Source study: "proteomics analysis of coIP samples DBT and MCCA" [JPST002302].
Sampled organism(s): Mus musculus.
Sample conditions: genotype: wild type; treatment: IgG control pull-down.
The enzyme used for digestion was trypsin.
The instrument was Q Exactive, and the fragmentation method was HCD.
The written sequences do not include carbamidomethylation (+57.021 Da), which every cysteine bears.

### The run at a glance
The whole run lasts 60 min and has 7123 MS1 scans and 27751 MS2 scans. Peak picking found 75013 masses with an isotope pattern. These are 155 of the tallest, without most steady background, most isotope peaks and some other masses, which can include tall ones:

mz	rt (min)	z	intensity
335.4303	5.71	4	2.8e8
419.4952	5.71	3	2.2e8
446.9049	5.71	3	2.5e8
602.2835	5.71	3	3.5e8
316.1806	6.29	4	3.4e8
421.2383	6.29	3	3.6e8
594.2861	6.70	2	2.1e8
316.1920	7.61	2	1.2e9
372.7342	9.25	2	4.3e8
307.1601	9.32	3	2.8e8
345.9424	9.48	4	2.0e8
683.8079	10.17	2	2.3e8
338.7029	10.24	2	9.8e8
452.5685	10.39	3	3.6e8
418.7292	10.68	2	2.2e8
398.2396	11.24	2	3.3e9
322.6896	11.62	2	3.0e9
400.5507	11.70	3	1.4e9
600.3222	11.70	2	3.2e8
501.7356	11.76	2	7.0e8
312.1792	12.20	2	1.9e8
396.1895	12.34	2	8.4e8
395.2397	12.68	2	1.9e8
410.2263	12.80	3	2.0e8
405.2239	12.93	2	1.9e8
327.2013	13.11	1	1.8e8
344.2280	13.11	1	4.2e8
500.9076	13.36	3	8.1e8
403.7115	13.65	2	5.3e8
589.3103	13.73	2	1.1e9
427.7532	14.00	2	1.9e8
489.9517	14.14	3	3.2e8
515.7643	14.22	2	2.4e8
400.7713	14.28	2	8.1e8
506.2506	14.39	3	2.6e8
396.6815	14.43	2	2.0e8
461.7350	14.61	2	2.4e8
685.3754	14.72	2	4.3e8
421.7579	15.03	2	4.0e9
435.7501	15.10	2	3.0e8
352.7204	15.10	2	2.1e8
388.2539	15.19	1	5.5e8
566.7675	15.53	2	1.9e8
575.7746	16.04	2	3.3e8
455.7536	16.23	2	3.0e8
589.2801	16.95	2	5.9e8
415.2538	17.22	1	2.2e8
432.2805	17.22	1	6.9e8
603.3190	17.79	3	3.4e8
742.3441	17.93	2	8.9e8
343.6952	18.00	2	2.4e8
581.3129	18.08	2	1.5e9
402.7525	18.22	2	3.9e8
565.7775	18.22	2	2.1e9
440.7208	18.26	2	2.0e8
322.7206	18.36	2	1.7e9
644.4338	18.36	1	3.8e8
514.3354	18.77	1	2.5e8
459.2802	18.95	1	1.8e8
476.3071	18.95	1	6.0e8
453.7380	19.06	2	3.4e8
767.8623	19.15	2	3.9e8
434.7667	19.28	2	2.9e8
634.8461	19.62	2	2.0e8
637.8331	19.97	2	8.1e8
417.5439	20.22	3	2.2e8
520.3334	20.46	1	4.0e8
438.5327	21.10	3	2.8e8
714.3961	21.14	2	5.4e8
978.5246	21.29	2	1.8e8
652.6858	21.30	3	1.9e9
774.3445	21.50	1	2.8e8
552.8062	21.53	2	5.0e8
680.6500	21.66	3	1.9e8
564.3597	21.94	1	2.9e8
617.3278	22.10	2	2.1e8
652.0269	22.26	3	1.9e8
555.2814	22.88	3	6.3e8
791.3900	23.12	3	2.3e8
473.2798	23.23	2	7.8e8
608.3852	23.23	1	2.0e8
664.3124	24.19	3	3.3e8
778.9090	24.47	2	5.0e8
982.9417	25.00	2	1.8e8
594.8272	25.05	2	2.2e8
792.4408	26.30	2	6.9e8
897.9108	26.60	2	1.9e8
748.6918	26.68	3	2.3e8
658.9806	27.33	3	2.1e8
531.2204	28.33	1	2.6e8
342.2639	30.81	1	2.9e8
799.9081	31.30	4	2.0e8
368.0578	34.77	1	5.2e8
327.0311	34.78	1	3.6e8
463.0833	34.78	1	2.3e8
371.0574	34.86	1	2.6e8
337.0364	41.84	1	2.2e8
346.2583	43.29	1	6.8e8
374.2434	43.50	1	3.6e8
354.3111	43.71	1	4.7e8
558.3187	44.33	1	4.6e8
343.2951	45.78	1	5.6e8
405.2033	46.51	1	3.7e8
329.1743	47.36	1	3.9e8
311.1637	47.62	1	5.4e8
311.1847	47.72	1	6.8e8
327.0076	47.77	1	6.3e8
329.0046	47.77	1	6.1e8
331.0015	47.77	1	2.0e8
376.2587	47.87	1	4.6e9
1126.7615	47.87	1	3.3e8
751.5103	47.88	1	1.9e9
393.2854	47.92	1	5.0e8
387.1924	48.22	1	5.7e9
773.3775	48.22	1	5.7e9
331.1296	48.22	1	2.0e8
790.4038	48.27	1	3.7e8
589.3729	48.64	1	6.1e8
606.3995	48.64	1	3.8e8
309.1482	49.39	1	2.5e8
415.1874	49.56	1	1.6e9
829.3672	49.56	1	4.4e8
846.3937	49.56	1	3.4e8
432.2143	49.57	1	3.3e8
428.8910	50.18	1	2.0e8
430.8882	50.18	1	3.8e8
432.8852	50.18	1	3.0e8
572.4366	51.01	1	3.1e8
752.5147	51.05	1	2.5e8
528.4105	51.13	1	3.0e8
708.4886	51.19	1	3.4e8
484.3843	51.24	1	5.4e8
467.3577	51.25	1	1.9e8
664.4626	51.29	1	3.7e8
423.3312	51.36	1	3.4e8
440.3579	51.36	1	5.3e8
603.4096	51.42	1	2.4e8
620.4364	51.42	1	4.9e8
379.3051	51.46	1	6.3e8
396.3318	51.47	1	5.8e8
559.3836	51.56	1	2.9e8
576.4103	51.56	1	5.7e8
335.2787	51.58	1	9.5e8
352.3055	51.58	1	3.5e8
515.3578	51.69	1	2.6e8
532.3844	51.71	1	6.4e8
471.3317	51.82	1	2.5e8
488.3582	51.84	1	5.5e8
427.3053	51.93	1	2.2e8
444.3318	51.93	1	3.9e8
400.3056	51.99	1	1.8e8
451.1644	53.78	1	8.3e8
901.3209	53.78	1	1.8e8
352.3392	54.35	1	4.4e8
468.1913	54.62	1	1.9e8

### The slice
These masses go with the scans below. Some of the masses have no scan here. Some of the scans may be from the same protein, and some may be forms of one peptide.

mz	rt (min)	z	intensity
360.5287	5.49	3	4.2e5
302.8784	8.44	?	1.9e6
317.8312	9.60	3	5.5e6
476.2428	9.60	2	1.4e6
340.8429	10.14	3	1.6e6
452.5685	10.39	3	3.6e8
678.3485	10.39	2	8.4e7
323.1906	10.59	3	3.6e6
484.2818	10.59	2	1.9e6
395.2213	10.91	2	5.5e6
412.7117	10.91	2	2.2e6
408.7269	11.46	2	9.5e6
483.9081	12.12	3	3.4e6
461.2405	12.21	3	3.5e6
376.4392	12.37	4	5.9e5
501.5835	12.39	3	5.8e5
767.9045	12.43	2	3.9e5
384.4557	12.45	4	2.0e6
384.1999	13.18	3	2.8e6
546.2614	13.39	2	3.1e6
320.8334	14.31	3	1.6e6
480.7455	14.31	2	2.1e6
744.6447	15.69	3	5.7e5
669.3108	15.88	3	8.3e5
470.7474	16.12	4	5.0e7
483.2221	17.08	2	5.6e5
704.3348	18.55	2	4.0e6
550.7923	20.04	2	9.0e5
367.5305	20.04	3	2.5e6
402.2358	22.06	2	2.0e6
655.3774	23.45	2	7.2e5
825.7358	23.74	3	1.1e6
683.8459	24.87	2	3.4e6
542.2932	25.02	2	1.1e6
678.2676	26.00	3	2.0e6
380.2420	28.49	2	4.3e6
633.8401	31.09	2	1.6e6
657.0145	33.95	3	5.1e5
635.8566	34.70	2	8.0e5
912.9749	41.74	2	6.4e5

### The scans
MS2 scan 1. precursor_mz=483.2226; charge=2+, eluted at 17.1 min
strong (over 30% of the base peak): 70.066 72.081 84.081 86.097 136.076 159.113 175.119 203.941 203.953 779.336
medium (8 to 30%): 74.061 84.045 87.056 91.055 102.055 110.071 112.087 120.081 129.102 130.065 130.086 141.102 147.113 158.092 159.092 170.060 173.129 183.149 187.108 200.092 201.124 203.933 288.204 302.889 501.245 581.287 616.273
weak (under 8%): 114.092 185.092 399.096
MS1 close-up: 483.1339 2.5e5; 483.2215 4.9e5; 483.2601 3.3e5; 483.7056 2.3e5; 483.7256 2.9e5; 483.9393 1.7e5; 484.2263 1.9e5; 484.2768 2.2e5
Peptide: SVYDYYR
Conf.: 0.98
Could also be: -
Source protein: 2-Hydroxyacid oxidase 1 (Hao1, Q9WU19)
Fragment ions: 175.119 (y1); 501.245 (y3); 616.273 (y4); 779.336 (y5); 187.108 (b2); 158.092 (y1-NH3); 159.113 (a2); 72.081 (Imm-V); 112.087 (Imm-R-NH3); 136.076 (Imm-Y)

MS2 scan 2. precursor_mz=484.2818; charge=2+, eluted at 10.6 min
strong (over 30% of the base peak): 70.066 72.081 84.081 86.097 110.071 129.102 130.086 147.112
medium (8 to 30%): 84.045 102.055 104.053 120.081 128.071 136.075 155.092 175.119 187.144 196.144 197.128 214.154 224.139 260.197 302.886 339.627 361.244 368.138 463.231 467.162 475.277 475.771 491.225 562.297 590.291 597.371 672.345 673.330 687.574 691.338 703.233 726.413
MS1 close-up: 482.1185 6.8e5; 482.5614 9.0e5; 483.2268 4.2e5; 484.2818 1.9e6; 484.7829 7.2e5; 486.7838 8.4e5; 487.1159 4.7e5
Peptide: QLEHVTIK
Conf.: 0.99
Could also be: -
Source protein: Laforin (Epm2a, Q9WUA5)
Fragment ions: 147.112 (y1); 260.197 (y2); 361.244 (y3); 597.371 (y5); 726.413 (y6); 129.102 (y1-H2O); 130.086 (y1-NH3); 224.139 (b2-H2O); 491.225 (b4-NH3); 590.291 (b5-NH3); 691.338 (b6-NH3); 214.154 (a2); 475.277 (precursor-H2O^2); 475.771 (precursor-NH3^2); 72.081 (Imm-V); 84.045 (Imm-E-H2O); 84.081 (Imm-K-NH3); 86.097 (Imm-L/I); 102.055 (Imm-E); 110.071 (Imm-H)

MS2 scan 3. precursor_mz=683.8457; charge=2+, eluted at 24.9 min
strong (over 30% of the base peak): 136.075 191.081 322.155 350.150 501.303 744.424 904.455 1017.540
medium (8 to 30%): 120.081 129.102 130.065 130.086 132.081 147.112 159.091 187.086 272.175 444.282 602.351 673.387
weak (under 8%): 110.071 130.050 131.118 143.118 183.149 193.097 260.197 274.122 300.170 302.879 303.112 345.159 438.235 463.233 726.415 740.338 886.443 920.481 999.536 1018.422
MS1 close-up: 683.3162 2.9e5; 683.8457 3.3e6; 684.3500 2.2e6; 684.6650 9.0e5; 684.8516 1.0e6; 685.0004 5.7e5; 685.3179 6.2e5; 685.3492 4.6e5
Peptide: YWLCAATGPSIK
Conf.: 0.99
Could also be: -
Source protein: Small ribosomal subunit protein RACK1 (Rack1, P68040)
Fragment ions: 147.112 (y1); 260.197 (y2); 444.282 (y4); 501.303 (y5); 602.351 (y6); 673.387 (y7); 744.424 (y8); 904.455 (y9); 1017.540 (y10); 350.150 (b2); 463.233 (b3); 129.102 (y1-H2O); 130.086 (y1-NH3); 726.415 (y8-H2O); 886.443 (y9-H2O); 999.536 (y10-H2O); 322.155 (a2); 272.175 (int(WL-CO)); 274.122 (int(LC)); 300.170 (int(WL)); 303.112 (int(CAA)); 345.159 (int(LCA)); 136.075 (Imm-Y); 159.091 (Imm-W)

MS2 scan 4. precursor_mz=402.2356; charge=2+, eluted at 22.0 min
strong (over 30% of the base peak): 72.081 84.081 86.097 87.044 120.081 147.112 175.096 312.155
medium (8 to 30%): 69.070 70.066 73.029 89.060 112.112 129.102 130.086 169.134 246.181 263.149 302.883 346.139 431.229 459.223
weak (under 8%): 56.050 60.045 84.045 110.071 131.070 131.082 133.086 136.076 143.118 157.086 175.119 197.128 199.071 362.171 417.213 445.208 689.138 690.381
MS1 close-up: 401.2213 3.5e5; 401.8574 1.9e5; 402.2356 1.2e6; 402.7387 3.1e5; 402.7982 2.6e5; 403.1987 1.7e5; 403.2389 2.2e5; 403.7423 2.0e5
Peptide: (+26.02)-IGDFVVK
Conf.: 0.85
Could also be: -
Source protein: Sorbitol dehydrogenase (Sord, Q64442)
Fragment ions: 147.112 (y1); 246.181 (y2); 197.128 (b2); 312.155 (b3); 459.223 (b4); 129.102 (y1-H2O); 130.086 (y1-NH3); 112.112 (a1); 169.134 (a2); 431.229 (a4); 362.171 (int(DFV)); 72.081 (Imm-V); 84.081 (Imm-K-NH3); 86.097 (Imm-L/I); 120.081 (Imm-F)

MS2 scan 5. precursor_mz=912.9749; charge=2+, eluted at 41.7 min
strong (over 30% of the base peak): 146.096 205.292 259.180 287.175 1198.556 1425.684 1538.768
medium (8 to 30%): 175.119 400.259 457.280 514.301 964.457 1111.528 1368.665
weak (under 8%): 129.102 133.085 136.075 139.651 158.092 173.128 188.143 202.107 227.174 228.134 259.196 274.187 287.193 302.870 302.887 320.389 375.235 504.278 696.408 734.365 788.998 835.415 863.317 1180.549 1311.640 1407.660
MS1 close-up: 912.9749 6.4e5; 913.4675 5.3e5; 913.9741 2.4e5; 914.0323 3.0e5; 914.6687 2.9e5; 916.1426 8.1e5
Peptide: (+26.02)-LFIGGLSFETTEESLR
Conf.: 0.80
Could also be: -
Source protein: Heterogeneous nuclear ribonucleoproteins A2/B1 (Hnrnpa2b1, O88569), if the peptide is right
Fragment ions: 175.119 (y1); 375.235 (y3); 504.278 (y4); 734.365 (y6); 835.415 (y7); 964.457 (y8); 1111.528 (y9); 1198.556 (y10); 1311.640 (y11); 1368.665 (y12); 1425.684 (y13); 1538.768 (y14); 287.175 (b2); 400.259 (b3); 457.280 (b4); 514.301 (b5); 158.092 (y1-NH3); 1180.549 (y10-H2O); 696.408 (b7-H2O); 259.180 (a2); 228.134 (int(IGG))

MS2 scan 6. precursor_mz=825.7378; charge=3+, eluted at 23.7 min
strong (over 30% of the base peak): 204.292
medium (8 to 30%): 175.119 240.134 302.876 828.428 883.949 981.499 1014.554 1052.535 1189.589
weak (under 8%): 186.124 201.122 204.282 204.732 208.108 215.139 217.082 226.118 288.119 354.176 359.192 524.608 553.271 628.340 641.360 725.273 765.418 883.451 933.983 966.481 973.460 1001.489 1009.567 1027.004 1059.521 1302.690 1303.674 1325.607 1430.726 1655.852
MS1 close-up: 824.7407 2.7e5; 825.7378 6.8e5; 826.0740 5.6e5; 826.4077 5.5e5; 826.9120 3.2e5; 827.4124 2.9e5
Peptide: GSITDAM(+15.99)QPQQLHASEVLSSGFR
Conf.: 0.99
Could also be: -
Source protein: von Willebrand factor A domain-containing protein 1 (Vwa1, Q8R2Z5)
Fragment ions: 175.119 (y1); 553.271 (y5); 765.418 (y7); 981.499 (y9); 1052.535 (y10); 1189.589 (y11); 1302.690 (y12); 1430.726 (y13); 1655.852 (y15); 828.428 (y15^2); 1001.489 (y18^2); 359.192 (b4); 883.451 (y16-H2O^2); 883.949 (y16-NH3^2); 240.134 (b3-H2O); 288.119 (int(TDA)); 354.176 (int(QPQ))

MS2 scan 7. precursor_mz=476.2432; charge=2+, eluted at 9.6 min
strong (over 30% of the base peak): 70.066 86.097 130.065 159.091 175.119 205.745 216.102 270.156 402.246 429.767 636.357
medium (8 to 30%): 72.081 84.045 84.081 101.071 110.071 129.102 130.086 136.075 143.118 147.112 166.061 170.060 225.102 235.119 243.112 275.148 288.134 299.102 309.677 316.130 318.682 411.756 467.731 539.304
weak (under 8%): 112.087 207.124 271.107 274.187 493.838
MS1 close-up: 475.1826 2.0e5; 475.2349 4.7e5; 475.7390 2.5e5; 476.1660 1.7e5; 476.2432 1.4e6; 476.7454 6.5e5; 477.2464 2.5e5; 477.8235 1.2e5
Peptide: WEPHGAVR
Conf.: 0.99
Could also be: -
Source protein: Laforin (Epm2a, Q9WUA5)
Fragment ions: 175.119 (y1); 274.187 (y2); 402.246 (y4); 539.304 (y5); 270.156 (y5^2); 636.357 (y6); 318.682 (y6^2); 316.130 (b2); 288.134 (a2); 467.731 (precursor-NH3^2); 207.124 (int(PH-CO)); 235.119 (int(PH)); 70.066 (Imm-P); 72.081 (Imm-V); 84.045 (Imm-E-H2O); 110.071 (Imm-H); 112.087 (Imm-R-NH3); 159.091 (Imm-W)

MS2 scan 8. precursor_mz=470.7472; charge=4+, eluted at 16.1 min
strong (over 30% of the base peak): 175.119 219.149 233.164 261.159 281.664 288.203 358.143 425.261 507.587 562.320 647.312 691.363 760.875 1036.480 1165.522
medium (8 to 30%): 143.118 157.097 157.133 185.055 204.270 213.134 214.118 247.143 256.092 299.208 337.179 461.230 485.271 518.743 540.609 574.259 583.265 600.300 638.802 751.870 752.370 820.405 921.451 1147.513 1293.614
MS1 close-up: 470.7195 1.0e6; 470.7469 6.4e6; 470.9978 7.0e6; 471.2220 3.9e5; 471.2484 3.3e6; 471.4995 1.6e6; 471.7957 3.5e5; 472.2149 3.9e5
Peptide: IFVGGIKEDTEEHHLR
Conf.: 0.50
Could also be: LFVGGIKEDTEEHHLR, probability 0.50
These differ only by I and L, which have the same mass.
Source protein: Heterogeneous nuclear ribonucleoproteins A2/B1 (Hnrnpa2b1, O88569) (or a close relative)
Fragment ions (top candidate): 175.119 (y1); 288.203 (y2); 425.261 (y3); 213.134 (y3^2); 562.320 (y4); 281.664 (y4^2); 691.363 (y5); 820.405 (y6); 921.451 (y7); 461.230 (y7^2); 1036.480 (y8); 518.743 (y8^2); 1165.522 (y9); 583.265 (y9^2); 1293.614 (y10); 647.312 (y10^2); 760.875 (y13^2); 507.587 (y13^3); 540.609 (y14^3); 261.159 (b2); 337.179 (y5-H2O^2); 1147.513 (y9-H2O); 574.259 (y9-H2O^2); 638.802 (y10-NH3^2); 751.870 (y13-H2O^2); 233.164 (a2); 157.097 (int(VG)); 214.118 (int(VGG)); 219.149 (int(FV-CO)); 247.143 (int(FV)); 299.208 (int(GIK)); 752.370 (y13-H2O^2 13C)

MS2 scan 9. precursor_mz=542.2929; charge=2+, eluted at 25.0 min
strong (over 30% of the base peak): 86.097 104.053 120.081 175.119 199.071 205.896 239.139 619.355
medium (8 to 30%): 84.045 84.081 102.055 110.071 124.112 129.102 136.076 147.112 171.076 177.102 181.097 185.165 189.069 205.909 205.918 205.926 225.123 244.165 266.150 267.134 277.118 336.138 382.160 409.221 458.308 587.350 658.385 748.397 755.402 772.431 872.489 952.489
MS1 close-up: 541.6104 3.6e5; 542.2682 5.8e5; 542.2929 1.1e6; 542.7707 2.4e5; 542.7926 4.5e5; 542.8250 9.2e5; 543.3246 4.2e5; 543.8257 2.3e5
Peptide: (+26.02)-DGLNAEGLLR
Conf.: 0.80
Could also be: -
Source protein: Regucalcin (Rgn, Q64374), if the peptide is right
Fragment ions: 175.119 (y1); 458.308 (y4); 587.350 (y5); 658.385 (y6); 772.431 (y7); 199.071 (b2); 755.402 (y7-NH3); 171.076 (a2); 84.045 (Imm-E-H2O); 86.097 (Imm-L/I); 102.055 (Imm-E)

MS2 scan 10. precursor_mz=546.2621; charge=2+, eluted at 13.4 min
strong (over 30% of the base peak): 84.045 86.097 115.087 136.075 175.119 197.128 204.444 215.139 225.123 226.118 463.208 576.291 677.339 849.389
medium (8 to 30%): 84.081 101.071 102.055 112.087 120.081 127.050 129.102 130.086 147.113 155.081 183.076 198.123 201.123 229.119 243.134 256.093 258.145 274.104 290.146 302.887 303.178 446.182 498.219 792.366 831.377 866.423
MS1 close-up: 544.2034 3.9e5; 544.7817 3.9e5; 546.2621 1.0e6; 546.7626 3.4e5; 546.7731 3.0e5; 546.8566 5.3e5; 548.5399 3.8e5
Peptide: ELGDTLCQR
Conf.: 0.99
Could also be: -
Source protein: Ficolin-1 (Fcn1, O70165)
Fragment ions: 175.119 (y1); 303.178 (y2); 463.208 (y3); 576.291 (y4); 677.339 (y5); 792.366 (y6); 849.389 (y7); 243.134 (b2); 446.182 (y3-NH3); 831.377 (y7-H2O); 225.123 (b2-H2O); 498.219 (b5-H2O); 102.055 (a1); 215.139 (a2); 256.093 (int(GDT-H2O)); 274.104 (int(GDT)); 84.045 (Imm-E-H2O); 86.097 (Imm-L/I); 101.071 (Imm-Q); 112.087 (Imm-R-NH3)

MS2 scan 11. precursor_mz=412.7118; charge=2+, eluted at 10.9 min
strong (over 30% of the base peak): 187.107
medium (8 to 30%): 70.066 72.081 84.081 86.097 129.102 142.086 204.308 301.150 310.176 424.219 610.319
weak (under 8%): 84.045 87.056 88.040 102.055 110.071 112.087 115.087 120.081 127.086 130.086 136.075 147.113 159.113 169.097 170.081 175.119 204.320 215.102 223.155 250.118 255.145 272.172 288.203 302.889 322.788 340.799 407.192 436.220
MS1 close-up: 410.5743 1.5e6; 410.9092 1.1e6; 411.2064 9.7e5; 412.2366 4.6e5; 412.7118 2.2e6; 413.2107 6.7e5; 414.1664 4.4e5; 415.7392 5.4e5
Peptide: DVSVNYK
Conf.: 0.95
Could also be: -
Source protein: Sulfide:quinone oxidoreductase, mitochondrial (Sqor, Q9R112)
Fragment ions: 147.113 (y1); 310.176 (y2); 424.219 (y3); 610.319 (y5); 215.102 (b2); 129.102 (y1-H2O); 130.086 (y1-NH3); 407.192 (y3-NH3); 88.040 (a1); 187.107 (a2); 301.150 (int(SVN)); 72.081 (Imm-V); 84.081 (Imm-K-NH3); 87.056 (Imm-N); 136.075 (Imm-Y)

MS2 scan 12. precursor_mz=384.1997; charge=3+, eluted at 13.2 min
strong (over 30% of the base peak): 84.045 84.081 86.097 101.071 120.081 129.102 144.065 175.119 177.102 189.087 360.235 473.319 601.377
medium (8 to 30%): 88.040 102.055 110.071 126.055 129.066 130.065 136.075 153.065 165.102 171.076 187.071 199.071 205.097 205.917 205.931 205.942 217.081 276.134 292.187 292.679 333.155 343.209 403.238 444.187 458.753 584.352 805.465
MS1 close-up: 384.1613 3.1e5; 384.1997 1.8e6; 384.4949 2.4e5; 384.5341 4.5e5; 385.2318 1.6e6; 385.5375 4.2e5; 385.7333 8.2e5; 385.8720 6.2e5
Peptide: DTEGFQIGKR
Conf.: 0.99
Could also be: -
Source protein: Short/branched chain specific acyl-CoA dehydrogenase, mitochondrial (Acadsb, Q9DBL1)
Fragment ions: 175.119 (y1); 360.235 (y3); 473.319 (y4); 601.377 (y5); 805.465 (y7); 403.238 (y7^2); 217.081 (b2); 343.209 (y3-NH3); 584.352 (y5-NH3); 292.679 (y5-NH3^2); 458.753 (y8-H2O^2); 199.071 (b2-H2O); 88.040 (a1); 189.087 (a2); 177.102 (int(GF-CO)); 187.071 (int(EG)); 205.097 (int(GF)); 276.134 (int(FQ)); 333.155 (int(GFQ)); 84.045 (Imm-E-H2O); 84.081 (Imm-K-NH3); 86.097 (Imm-L/I); 101.071 (Imm-Q); 102.055 (Imm-E); 120.081 (Imm-F)

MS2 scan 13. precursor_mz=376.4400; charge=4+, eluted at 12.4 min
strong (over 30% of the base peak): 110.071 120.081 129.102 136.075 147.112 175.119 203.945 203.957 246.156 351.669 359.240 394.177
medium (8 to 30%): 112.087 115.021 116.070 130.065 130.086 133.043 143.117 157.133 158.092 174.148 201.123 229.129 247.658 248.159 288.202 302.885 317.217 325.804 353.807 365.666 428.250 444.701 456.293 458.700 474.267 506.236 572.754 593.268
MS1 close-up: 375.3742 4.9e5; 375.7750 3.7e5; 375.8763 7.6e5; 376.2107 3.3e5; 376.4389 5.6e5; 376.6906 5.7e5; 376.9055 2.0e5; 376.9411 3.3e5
Peptide: YRADSHGELDLAR
Conf.: 0.99
Could also be: -
Source protein: Acyl-coenzyme A thioesterase 1 (Acot1, O55137) (or a close relative)
Fragment ions: 175.119 (y1); 246.156 (y2); 359.240 (y3); 474.267 (y4); 506.236 (b4); 593.268 (b5); 365.666 (b6^2); 394.177 (b7^2); 458.700 (b8^2); 572.754 (b10^2); 158.092 (y1-NH3); 229.129 (y2-NH3); 110.071 (Imm-H); 112.087 (Imm-R-NH3); 136.075 (Imm-Y)

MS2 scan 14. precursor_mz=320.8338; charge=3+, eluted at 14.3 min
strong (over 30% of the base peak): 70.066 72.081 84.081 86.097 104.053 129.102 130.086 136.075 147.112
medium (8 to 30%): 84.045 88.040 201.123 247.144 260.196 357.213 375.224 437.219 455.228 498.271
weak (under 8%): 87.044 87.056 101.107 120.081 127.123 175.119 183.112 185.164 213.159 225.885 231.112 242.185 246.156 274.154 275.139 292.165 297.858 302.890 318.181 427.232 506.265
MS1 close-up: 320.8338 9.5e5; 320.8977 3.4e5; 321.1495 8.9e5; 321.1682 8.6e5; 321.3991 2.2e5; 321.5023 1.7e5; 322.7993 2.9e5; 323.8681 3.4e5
Peptide: KYYMDLK
Conf.: 0.99
Could also be: -
Source protein: Transcriptional activator protein Pur-alpha (Pura, P42669)
Fragment ions: 147.112 (y1); 260.196 (y2); 375.224 (y3); 506.265 (y4); 292.165 (b2); 455.228 (b3); 129.102 (y1-H2O); 130.086 (y1-NH3); 242.185 (y2-H2O); 357.213 (y3-H2O); 274.154 (b2-H2O); 275.139 (b2-NH3); 437.219 (b3-H2O); 101.107 (a1); 427.232 (a3); 84.081 (Imm-K-NH3); 86.097 (Imm-L/I); 88.040 (Imm-D); 104.053 (Imm-M); 136.075 (Imm-Y)

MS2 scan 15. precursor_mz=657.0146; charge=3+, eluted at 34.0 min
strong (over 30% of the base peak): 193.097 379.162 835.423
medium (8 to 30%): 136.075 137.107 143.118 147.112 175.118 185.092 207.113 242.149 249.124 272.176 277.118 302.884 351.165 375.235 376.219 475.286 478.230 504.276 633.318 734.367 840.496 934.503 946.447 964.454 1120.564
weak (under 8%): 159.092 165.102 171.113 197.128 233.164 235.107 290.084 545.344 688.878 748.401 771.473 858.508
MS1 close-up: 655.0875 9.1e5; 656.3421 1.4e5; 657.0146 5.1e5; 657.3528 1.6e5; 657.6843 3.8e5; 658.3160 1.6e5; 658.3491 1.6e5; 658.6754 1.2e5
Peptide: (+42.01)-KLFIGGLSFETTEESLR
Conf.: 0.85
Could also be: -
Source protein: Heterogeneous nuclear ribonucleoproteins A2/B1 (Hnrnpa2b1, O88569)
Fragment ions: 175.118 (y1); 375.235 (y3); 504.276 (y4); 633.318 (y5); 734.367 (y6); 964.454 (y8); 171.113 (b1); 771.473 (b7); 858.508 (b8); 946.447 (y8-H2O); 840.496 (b8-H2O); 143.118 (a1)

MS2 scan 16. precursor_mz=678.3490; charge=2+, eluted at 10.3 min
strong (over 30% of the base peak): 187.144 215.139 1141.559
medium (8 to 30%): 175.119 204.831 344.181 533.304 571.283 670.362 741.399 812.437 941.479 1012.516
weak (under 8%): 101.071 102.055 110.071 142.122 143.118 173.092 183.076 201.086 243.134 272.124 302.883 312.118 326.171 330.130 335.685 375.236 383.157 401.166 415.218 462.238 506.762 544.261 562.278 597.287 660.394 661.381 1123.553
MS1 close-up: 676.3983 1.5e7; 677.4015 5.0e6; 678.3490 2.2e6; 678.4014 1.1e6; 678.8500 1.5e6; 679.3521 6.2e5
Peptide: TIEAEAAHGTVTR
Conf.: 0.99
Could also be: -
Source protein: Isocitrate dehydrogenase [NADP], mitochondrial (Idh2, P54071)
Fragment ions: 175.119 (y1); 375.236 (y3); 533.304 (y5); 670.362 (y6); 335.685 (y6^2); 741.399 (y7); 812.437 (y8); 941.479 (y9); 1012.516 (y10); 506.762 (y10^2); 1141.559 (y11); 571.283 (y11^2); 215.139 (b2); 344.181 (b3); 415.218 (b4); 544.261 (b5); 462.238 (y9-H2O^2); 1123.553 (y11-H2O); 562.278 (y11-H2O^2); 326.171 (b3-H2O); 597.287 (b6-H2O); 187.144 (a2); 173.092 (int(EA-CO)); 183.076 (int(EA-H2O)); 201.086 (int(EA)); 243.134 (int(IE)); 272.124 (int(AEA)); 312.118 (int(EAE-H2O)); 330.130 (int(EAE)); 401.166 (int(EAEA)); 102.055 (Imm-E); 110.071 (Imm-H)

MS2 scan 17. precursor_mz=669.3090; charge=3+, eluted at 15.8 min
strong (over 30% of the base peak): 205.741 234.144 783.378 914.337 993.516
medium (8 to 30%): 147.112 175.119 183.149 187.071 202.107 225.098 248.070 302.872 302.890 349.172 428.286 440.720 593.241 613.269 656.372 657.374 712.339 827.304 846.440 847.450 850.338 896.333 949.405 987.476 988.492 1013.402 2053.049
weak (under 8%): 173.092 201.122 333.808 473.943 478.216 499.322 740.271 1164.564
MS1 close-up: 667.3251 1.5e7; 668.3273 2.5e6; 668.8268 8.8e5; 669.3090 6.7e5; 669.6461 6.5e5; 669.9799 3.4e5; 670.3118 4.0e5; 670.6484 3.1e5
Peptide: FAQEHVAPLVSSM(+15.99)DEN(+0.98)SK
Conf.: 0.99
Could also be: -
Source protein: Short/branched chain specific acyl-CoA dehydrogenase, mitochondrial (Acadsb, Q9DBL1)
Fragment ions: 147.112 (y1); 234.144 (y2); 349.172 (y3); 478.216 (y4); 593.241 (y5); 740.271 (y6); 827.304 (y7); 914.337 (y8); 1013.402 (y9); 613.269 (b5); 712.339 (b6); 783.378 (b7); 440.720 (b8^2); 993.516 (b9); 850.338 (y8-CH4SO); 896.333 (y8-H2O); 949.405 (y9-CH4SO)

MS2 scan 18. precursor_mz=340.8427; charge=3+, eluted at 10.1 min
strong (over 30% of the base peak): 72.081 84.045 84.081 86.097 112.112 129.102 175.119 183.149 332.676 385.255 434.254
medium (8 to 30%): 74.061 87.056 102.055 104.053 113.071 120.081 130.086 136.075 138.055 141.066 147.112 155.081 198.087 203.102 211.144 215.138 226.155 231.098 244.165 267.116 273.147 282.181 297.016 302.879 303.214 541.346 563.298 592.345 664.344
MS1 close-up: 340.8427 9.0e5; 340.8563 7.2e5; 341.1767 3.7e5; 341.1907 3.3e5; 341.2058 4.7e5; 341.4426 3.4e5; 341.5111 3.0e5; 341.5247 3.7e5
Peptide: NELTEMKR
Conf.: 0.99
Could also be: -
Source protein: Keratin, type I cytoskeletal 27 (Krt27, Q9Z320) (or a close relative), a common contaminant
Fragment ions: 175.119 (y1); 303.214 (y2); 434.254 (y3); 563.298 (y4); 664.344 (y5); 332.676 (y5^2); 273.147 (y4-H2O^2); 87.056 (a1); 74.061 (Imm-T); 84.045 (Imm-E-H2O); 84.081 (Imm-K-NH3); 86.097 (Imm-L/I); 102.055 (Imm-E); 104.053 (Imm-M)

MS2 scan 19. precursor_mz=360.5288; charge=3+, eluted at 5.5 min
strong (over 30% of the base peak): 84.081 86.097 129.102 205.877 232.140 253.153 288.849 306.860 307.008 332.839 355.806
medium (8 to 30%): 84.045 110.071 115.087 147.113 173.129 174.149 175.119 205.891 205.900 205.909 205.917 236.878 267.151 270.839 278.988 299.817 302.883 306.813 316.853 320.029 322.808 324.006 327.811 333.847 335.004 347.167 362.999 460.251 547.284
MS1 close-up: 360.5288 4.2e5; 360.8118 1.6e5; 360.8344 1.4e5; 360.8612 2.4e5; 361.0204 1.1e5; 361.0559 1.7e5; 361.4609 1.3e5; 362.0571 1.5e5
Peptide: AARPHSIDGR
Conf.: 0.99
Could also be: -
Source protein: Heterogeneous nuclear ribonucleoproteins A2/B1 (Hnrnpa2b1, O88569)
Fragment ions: 175.119 (y1); 232.140 (y2); 347.167 (y3); 460.251 (y4); 547.284 (y5); 267.151 (b5^2); 115.087 (a2); 86.097 (Imm-L/I); 110.071 (Imm-H)

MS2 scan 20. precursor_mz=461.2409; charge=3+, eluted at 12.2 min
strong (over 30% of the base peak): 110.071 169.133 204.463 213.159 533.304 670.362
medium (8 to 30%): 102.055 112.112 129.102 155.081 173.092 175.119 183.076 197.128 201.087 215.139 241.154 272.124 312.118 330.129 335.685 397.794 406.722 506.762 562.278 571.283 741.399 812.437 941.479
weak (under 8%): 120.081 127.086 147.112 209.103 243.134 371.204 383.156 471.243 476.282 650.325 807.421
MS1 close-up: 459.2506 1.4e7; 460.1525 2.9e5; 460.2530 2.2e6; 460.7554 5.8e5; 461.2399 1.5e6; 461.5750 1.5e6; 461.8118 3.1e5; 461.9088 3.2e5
Relative to scan 16, this peptide measures about 26.02 Da heavier. Shared peaks include that scan's y5, y6, y6^2, y7, y8, y9, y10^2 and y11^2. Moved by the same mass: that scan's b2 to 241.154.
Peptide: (+26.02)-TIEAEAAHGTVTR
Conf.: 0.50
Could also be: -
Source protein: Isocitrate dehydrogenase [NADP], mitochondrial (Idh2, P54071), if the peptide is right
Fragment ions: 175.119 (y1); 476.282 (y4); 533.304 (y5); 670.362 (y6); 335.685 (y6^2); 741.399 (y7); 371.204 (y7^2); 812.437 (y8); 406.722 (y8^2); 941.479 (y9); 471.243 (y9^2); 506.762 (y10^2); 571.283 (y11^2); 241.154 (b2); 562.278 (y11-H2O^2); 213.159 (a2); 173.092 (int(EA-CO)); 183.076 (int(EA-H2O)); 201.087 (int(EA)); 209.103 (int(AH)); 215.139 (int(IE-CO)); 243.134 (int(IE)); 272.124 (int(AEA)); 312.118 (int(EAE-H2O)); 330.129 (int(EAE)); 102.055 (Imm-E); 110.071 (Imm-H)

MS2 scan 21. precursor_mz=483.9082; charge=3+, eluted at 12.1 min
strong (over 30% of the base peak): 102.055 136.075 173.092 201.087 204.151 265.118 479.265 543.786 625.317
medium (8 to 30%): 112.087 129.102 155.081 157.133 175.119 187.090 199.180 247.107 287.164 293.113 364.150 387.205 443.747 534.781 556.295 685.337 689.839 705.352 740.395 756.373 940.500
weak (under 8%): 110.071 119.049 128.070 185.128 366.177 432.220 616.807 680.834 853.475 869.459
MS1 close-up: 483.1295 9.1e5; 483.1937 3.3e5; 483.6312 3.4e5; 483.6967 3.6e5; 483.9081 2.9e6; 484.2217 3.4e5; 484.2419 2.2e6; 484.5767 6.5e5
Peptide: AEYEALAEQNRR
Conf.: 0.99
Could also be: -
Source protein: Keratin, type I cytoskeletal 27 (Krt27, Q9Z320) (or a close relative), a common contaminant
Fragment ions: 175.119 (y1); 287.164 (y4^2); 387.205 (y6^2); 443.747 (y7^2); 479.265 (y8^2); 543.786 (y9^2); 625.317 (y10^2); 689.839 (y11^2); 201.087 (b2); 364.150 (b3); 556.295 (y4-NH3); 685.337 (y5-NH3); 756.373 (y6-NH3); 869.459 (y7-NH3); 940.500 (y8-NH3); 534.781 (y9-H2O^2); 616.807 (y10-NH3^2); 680.834 (y11-H2O^2); 173.092 (a2); 157.133 (int(AL-CO)); 185.128 (int(AL)); 265.118 (int(EY-CO)); 293.113 (int(EY)); 102.055 (Imm-E); 112.087 (Imm-R-NH3); 136.075 (Imm-Y)

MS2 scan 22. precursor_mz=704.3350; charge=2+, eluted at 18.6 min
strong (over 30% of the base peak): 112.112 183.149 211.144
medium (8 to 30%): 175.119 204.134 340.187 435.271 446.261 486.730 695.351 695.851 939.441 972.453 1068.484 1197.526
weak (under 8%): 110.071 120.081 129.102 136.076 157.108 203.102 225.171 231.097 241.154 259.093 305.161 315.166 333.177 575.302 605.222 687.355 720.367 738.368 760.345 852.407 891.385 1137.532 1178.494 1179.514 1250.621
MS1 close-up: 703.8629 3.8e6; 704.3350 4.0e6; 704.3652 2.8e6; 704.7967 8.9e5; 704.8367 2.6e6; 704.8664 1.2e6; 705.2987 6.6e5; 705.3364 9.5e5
Peptide: (+26.02)-ALEESNYELEGK
Conf.: 0.75
Could also be: -
Source protein: Keratin, type I cytoskeletal 10 (KRT10, P13645, Homo sapiens) (or a close relative), a common contaminant, if the peptide is right
Fragment ions: 204.134 (y2); 333.177 (y3); 446.261 (y4); 575.302 (y5); 738.368 (y6); 852.407 (y7); 939.441 (y8); 1068.484 (y9); 1197.526 (y10); 211.144 (b2); 340.187 (b3); 129.102 (y1-H2O); 315.166 (y3-H2O); 1179.514 (y10-H2O); 183.149 (a2); 231.097 (int(EE-CO)); 259.093 (int(EE)); 136.076 (Imm-Y)

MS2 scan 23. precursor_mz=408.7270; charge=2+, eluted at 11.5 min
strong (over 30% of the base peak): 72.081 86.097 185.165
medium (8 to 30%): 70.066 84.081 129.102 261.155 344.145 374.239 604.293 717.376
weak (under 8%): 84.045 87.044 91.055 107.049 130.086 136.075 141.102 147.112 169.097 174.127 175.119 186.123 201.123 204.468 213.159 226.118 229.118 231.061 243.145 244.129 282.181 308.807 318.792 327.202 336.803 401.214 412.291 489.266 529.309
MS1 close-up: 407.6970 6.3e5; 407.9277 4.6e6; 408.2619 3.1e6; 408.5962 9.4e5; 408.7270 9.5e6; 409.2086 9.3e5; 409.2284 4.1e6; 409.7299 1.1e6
Peptide: VLDDLNK
Conf.: 0.99
Could also be: -
Source protein: Estradiol 17 beta-dehydrogenase 5 (Akr1c6, P70694)
Fragment ions: 147.112 (y1); 261.155 (y2); 374.239 (y3); 489.266 (y4); 604.293 (y5); 717.376 (y6); 213.159 (b2); 129.102 (y1-H2O); 130.086 (y1-NH3); 243.145 (y2-H2O); 244.129 (y2-NH3); 185.165 (a2); 201.123 (int(LD-CO)); 229.118 (int(LD)); 231.061 (int(DD)); 344.145 (int(LDD)); 72.081 (Imm-V); 84.081 (Imm-K-NH3); 86.097 (Imm-L/I)

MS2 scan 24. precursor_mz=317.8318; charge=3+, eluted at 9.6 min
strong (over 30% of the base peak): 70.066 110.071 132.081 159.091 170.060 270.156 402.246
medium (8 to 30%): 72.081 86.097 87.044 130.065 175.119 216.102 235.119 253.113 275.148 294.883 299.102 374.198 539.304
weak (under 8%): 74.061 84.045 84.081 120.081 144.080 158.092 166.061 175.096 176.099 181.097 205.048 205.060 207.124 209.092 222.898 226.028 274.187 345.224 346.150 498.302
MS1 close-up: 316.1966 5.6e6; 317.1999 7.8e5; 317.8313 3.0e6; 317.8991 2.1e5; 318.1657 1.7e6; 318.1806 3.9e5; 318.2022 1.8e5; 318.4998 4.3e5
The same neutral mass as scan 7, at another charge and at about the same time. Recurring here: scan 7's y1, y2, y4, y5 and y5^2.
Peptide: WEPHGAVR
Conf.: 0.99
Could also be: -
Source protein: Laforin (Epm2a, Q9WUA5)
Fragment ions: 175.119 (y1); 274.187 (y2); 345.224 (y3); 402.246 (y4); 539.304 (y5); 270.156 (y5^2); 158.092 (y1-NH3); 374.198 (y7-H2O^2); 207.124 (int(PH-CO)); 235.119 (int(PH)); 70.066 (Imm-P); 72.081 (Imm-V); 84.045 (Imm-E-H2O); 110.071 (Imm-H); 159.091 (Imm-W)

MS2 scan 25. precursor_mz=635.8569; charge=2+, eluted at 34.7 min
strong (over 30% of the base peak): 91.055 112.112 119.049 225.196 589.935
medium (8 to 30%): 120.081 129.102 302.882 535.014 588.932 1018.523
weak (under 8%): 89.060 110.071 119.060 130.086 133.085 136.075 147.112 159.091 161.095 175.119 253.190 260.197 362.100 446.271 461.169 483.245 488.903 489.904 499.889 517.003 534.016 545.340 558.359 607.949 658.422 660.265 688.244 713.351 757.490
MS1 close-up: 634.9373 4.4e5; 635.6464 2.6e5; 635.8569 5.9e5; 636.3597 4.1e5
Peptide: (+26.02)-LIDDMVAQVLK
Conf.: 0.75
Could also be: -
Source protein: Isocitrate dehydrogenase [NADP], mitochondrial (Idh2, P54071), if the peptide is right
Fragment ions: 147.112 (y1); 260.197 (y2); 558.359 (y5); 1018.523 (y9); 253.190 (b2); 483.245 (b4); 713.351 (b6); 129.102 (y1-H2O); 130.086 (y1-NH3); 112.112 (a1); 225.196 (a2); 362.100 (int(DDM)); 461.169 (int(DDMV))

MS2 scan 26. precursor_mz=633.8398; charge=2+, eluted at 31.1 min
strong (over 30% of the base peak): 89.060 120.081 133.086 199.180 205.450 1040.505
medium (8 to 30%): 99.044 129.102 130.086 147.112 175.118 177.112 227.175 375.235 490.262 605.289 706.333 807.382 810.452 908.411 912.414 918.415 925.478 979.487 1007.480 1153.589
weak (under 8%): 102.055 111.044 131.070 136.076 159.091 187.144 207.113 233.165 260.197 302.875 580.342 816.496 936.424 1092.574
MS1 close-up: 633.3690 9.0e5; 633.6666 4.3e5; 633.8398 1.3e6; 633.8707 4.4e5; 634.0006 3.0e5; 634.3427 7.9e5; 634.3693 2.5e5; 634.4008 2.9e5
Peptide: unidentified

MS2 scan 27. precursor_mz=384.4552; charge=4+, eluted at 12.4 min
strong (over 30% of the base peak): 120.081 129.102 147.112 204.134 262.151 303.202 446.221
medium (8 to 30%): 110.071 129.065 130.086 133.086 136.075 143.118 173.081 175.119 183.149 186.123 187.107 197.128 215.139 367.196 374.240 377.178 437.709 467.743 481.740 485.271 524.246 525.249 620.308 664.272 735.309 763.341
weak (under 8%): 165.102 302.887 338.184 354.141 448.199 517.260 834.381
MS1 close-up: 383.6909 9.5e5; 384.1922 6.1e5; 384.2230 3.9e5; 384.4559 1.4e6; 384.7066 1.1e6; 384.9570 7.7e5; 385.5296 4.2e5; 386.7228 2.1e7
Peptide: KVYFHTDAAQAVGK
Conf.: 0.99
Could also be: -
Source protein: Cysteine desulfurase (Nfs1, Q9Z1J3)
Fragment ions: 147.112 (y1); 204.134 (y2); 303.202 (y3); 374.240 (y4); 338.184 (b5^2); 446.221 (b7^2); 481.740 (b8^2); 517.260 (b9^2); 129.102 (y1-H2O); 130.086 (y1-NH3); 186.123 (y2-H2O); 187.107 (y2-NH3); 485.271 (y5-NH3); 437.709 (b7-NH3^2); 354.141 (int(HTD)); 448.199 (int(YFH)); 110.071 (Imm-H); 120.081 (Imm-F); 136.075 (Imm-Y)

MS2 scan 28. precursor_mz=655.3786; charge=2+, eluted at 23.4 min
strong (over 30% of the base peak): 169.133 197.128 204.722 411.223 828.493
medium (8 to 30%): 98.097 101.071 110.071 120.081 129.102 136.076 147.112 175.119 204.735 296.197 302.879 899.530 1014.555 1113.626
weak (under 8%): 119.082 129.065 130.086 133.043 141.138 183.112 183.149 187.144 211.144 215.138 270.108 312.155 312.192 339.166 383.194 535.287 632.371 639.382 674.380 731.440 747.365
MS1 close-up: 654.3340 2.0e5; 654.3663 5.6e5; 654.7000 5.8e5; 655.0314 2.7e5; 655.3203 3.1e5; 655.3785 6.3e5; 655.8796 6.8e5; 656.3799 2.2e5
Peptide: (+26.02)-VAVDAPVSSVALR
Conf.: 0.85
Could also be: -
Source protein: Regucalcin (Rgn, Q64374)
Fragment ions: 175.119 (y1); 632.371 (y6); 731.440 (y7); 828.493 (y8); 899.530 (y9); 1014.555 (y10); 1113.626 (y11); 197.128 (b2); 296.197 (b3); 411.223 (b4); 98.097 (a1); 169.133 (a2); 383.194 (int(VDAP))

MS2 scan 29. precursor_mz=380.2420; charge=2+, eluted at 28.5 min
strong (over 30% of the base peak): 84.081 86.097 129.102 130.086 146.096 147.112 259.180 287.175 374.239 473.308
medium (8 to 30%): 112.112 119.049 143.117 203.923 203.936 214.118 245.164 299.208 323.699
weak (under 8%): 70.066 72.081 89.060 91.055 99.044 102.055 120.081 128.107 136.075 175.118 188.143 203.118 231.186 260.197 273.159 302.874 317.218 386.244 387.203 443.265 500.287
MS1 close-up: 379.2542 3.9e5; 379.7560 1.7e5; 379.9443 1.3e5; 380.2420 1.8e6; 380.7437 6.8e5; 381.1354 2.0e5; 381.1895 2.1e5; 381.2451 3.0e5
Peptide: (+26.02)-IFVGGIK
Conf.: 0.40
Could also be: (+26.02)-LFVGGIK, probability 0.40; (+26.02)-LFVGGLK, probability 0.05
These differ only by I and L, which have the same mass.
Source protein: Heterogeneous nuclear ribonucleoproteins A2/B1 (Hnrnpa2b1, O88569) (or a close relative)
Fragment ions (top candidate): 147.112 (y1); 260.197 (y2); 317.218 (y3); 374.239 (y4); 473.308 (y5); 287.175 (b2); 386.244 (b3); 443.265 (b4); 500.287 (b5); 129.102 (y1-H2O); 130.086 (y1-NH3); 299.208 (y3-H2O); 112.112 (a1); 259.180 (a2); 214.118 (int(VGG)); 72.081 (Imm-V); 84.081 (Imm-K-NH3); 86.097 (Imm-L/I); 120.081 (Imm-F)

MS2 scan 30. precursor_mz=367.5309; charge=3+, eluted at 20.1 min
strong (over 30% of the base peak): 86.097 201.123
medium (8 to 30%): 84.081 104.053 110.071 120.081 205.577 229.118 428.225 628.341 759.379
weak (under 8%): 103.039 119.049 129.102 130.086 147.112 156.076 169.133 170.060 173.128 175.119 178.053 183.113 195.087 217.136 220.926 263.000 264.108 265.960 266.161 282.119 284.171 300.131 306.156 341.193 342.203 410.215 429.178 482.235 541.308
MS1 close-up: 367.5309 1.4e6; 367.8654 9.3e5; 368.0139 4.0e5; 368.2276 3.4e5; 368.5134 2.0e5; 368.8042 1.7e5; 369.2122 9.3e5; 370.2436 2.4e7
Peptide: IDLMSISGHK
Conf.: 0.99
Could also be: -
Source protein: Cysteine desulfurase (Nfs1, Q9Z1J3)
Fragment ions: 147.112 (y1); 284.171 (y2); 341.193 (y3); 428.225 (y4); 541.308 (y5); 628.341 (y6); 759.379 (y7); 229.118 (b2); 342.203 (b3); 129.102 (y1-H2O); 130.086 (y1-NH3); 266.161 (y2-H2O); 410.215 (y4-H2O); 201.123 (a2); 195.087 (int(GH)); 264.108 (int(SGH-H2O)); 282.119 (int(SGH)); 84.081 (Imm-K-NH3); 86.097 (Imm-L/I); 104.053 (Imm-M); 110.071 (Imm-H)

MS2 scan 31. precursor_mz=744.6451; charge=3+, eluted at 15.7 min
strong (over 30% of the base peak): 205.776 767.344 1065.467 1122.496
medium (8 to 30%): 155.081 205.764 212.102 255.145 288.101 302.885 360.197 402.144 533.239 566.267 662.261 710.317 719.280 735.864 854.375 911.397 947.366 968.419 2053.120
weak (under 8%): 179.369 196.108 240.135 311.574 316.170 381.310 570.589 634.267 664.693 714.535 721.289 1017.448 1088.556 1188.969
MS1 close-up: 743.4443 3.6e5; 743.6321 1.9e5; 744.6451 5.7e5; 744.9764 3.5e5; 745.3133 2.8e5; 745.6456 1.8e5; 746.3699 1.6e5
Peptide: (+26.02)-NM(+15.99)GGPYGGGNYGPGGSGGSGGYGGR
Conf.: 0.90
Could also be: -
Source protein: Heterogeneous nuclear ribonucleoproteins A2/B1 (Hnrnpa2b1, O88569)
Fragment ions: 566.267 (y6); 710.317 (y8); 767.344 (y9); 854.375 (y10); 911.397 (y11); 968.419 (y12); 1065.467 (y13); 533.239 (y13^2); 1122.496 (y14); 288.101 (b2); 402.144 (b4); 662.261 (b6); 719.280 (b7); 947.366 (b10); 634.267 (a6); 155.081 (int(GP)); 212.102 (int(GGP))

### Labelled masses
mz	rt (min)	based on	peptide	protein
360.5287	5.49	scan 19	AARPHSIDGR	Hnrnpa2b1
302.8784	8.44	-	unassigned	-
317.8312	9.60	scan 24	WEPHGAVR	Epm2a
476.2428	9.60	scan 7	WEPHGAVR	Epm2a
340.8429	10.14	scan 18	NELTEMKR	Krt27 (or a close relative), a contaminant
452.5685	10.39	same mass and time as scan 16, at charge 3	TIEAEAAHGTVTR	Idh2
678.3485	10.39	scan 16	TIEAEAAHGTVTR	Idh2
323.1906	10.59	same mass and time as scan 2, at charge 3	QLEHVTIK	Epm2a
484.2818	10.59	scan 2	QLEHVTIK	Epm2a
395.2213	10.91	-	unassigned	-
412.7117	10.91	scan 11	DVSVNYK	Sqor
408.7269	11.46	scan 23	VLDDLNK	Akr1c6
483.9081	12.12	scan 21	AEYEALAEQNRR	Krt27 (or a close relative), a contaminant
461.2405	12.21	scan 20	(+26.02)-TIEAEAAHGTVTR (uncertain)	Idh2, if the peptide is right
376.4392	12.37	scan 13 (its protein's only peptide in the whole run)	YRADSHGELDLAR	Acot1 (or a close relative) (rests on one peptide)
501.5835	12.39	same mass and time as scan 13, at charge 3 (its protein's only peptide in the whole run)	YRADSHGELDLAR	Acot1 (or a close relative) (rests on one peptide)
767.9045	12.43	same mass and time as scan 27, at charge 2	KVYFHTDAAQAVGK	Nfs1
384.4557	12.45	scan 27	KVYFHTDAAQAVGK	Nfs1
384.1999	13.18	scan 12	DTEGFQIGKR	Acadsb
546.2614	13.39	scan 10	ELGDTLCQR	Fcn1
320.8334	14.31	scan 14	KYYMDLK	Pura
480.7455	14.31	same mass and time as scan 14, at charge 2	KYYMDLK	Pura
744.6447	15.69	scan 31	(+26.02)-NM(+15.99)GGPYGGGNYGPGGSGGSGGYGGR	Hnrnpa2b1
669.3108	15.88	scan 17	FAQEHVAPLVSSM(+15.99)DEN(+0.98)SK	Acadsb
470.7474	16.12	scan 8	IFVGGIKEDTEEHHLR (I or L uncertain)	Hnrnpa2b1 (or a close relative)
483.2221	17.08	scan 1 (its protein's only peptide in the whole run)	SVYDYYR	Hao1 (rests on one peptide)
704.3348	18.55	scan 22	(+26.02)-ALEESNYELEGK (uncertain)	KRT10 of Homo sapiens (or a close relative), a contaminant, if the peptide is right
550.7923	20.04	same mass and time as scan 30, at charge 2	IDLMSISGHK	Nfs1
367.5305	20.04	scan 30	IDLMSISGHK	Nfs1
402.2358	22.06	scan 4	(+26.02)-IGDFVVK	Sord
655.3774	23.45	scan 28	(+26.02)-VAVDAPVSSVALR	Rgn
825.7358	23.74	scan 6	GSITDAM(+15.99)QPQQLHASEVLSSGFR	Vwa1
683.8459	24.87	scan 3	YWLCAATGPSIK	Rack1
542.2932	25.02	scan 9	(+26.02)-DGLNAEGLLR (uncertain)	Rgn, if the peptide is right
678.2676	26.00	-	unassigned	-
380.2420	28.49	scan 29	(+26.02)-IFVGGIK (I or L uncertain)	Hnrnpa2b1 (or a close relative)
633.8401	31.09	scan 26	unassigned	-
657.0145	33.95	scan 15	(+42.01)-KLFIGGLSFETTEESLR	Hnrnpa2b1
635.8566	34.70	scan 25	(+26.02)-LIDDMVAQVLK (uncertain)	Idh2, if the peptide is right
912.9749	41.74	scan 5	(+26.02)-LFIGGLSFETTEESLR (uncertain)	Hnrnpa2b1, if the peptide is right

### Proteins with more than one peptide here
- Scans 2, 7 and 24: 2 peptides of Laforin (Epm2a, Q9WUA5). These scans cover residues 32-39 and 171-178 of its 330 residues.
- Scans 8, 15, 19, 29 and 31: 5 peptides of Heterogeneous nuclear ribonucleoproteins A2/B1 (Hnrnpa2b1, O88569). These scans cover residues 22-38, 80-89, 114-129 and 326-350 of its 353 residues. 2 of the peptides could also come from a close relative. Scan 5 may belong here too.
- Scans 12 and 17: 2 peptides of Short/branched chain specific acyl-CoA dehydrogenase, mitochondrial (Acadsb, Q9DBL1). These scans cover residues 71-88 and 240-249 of its 432 residues.
- Scans 18 and 21: 2 peptides of Keratin, type I cytoskeletal 27 (Krt27, Q9Z320), a common contaminant. These scans cover residues 252-263 and 292-299 of its 448 residues. Each could also come from a close relative.
- Scans 27 and 30: 2 peptides of Cysteine desulfurase (Nfs1, Q9Z1J3). These scans cover residues 228-241 and 251-260 of its 459 residues.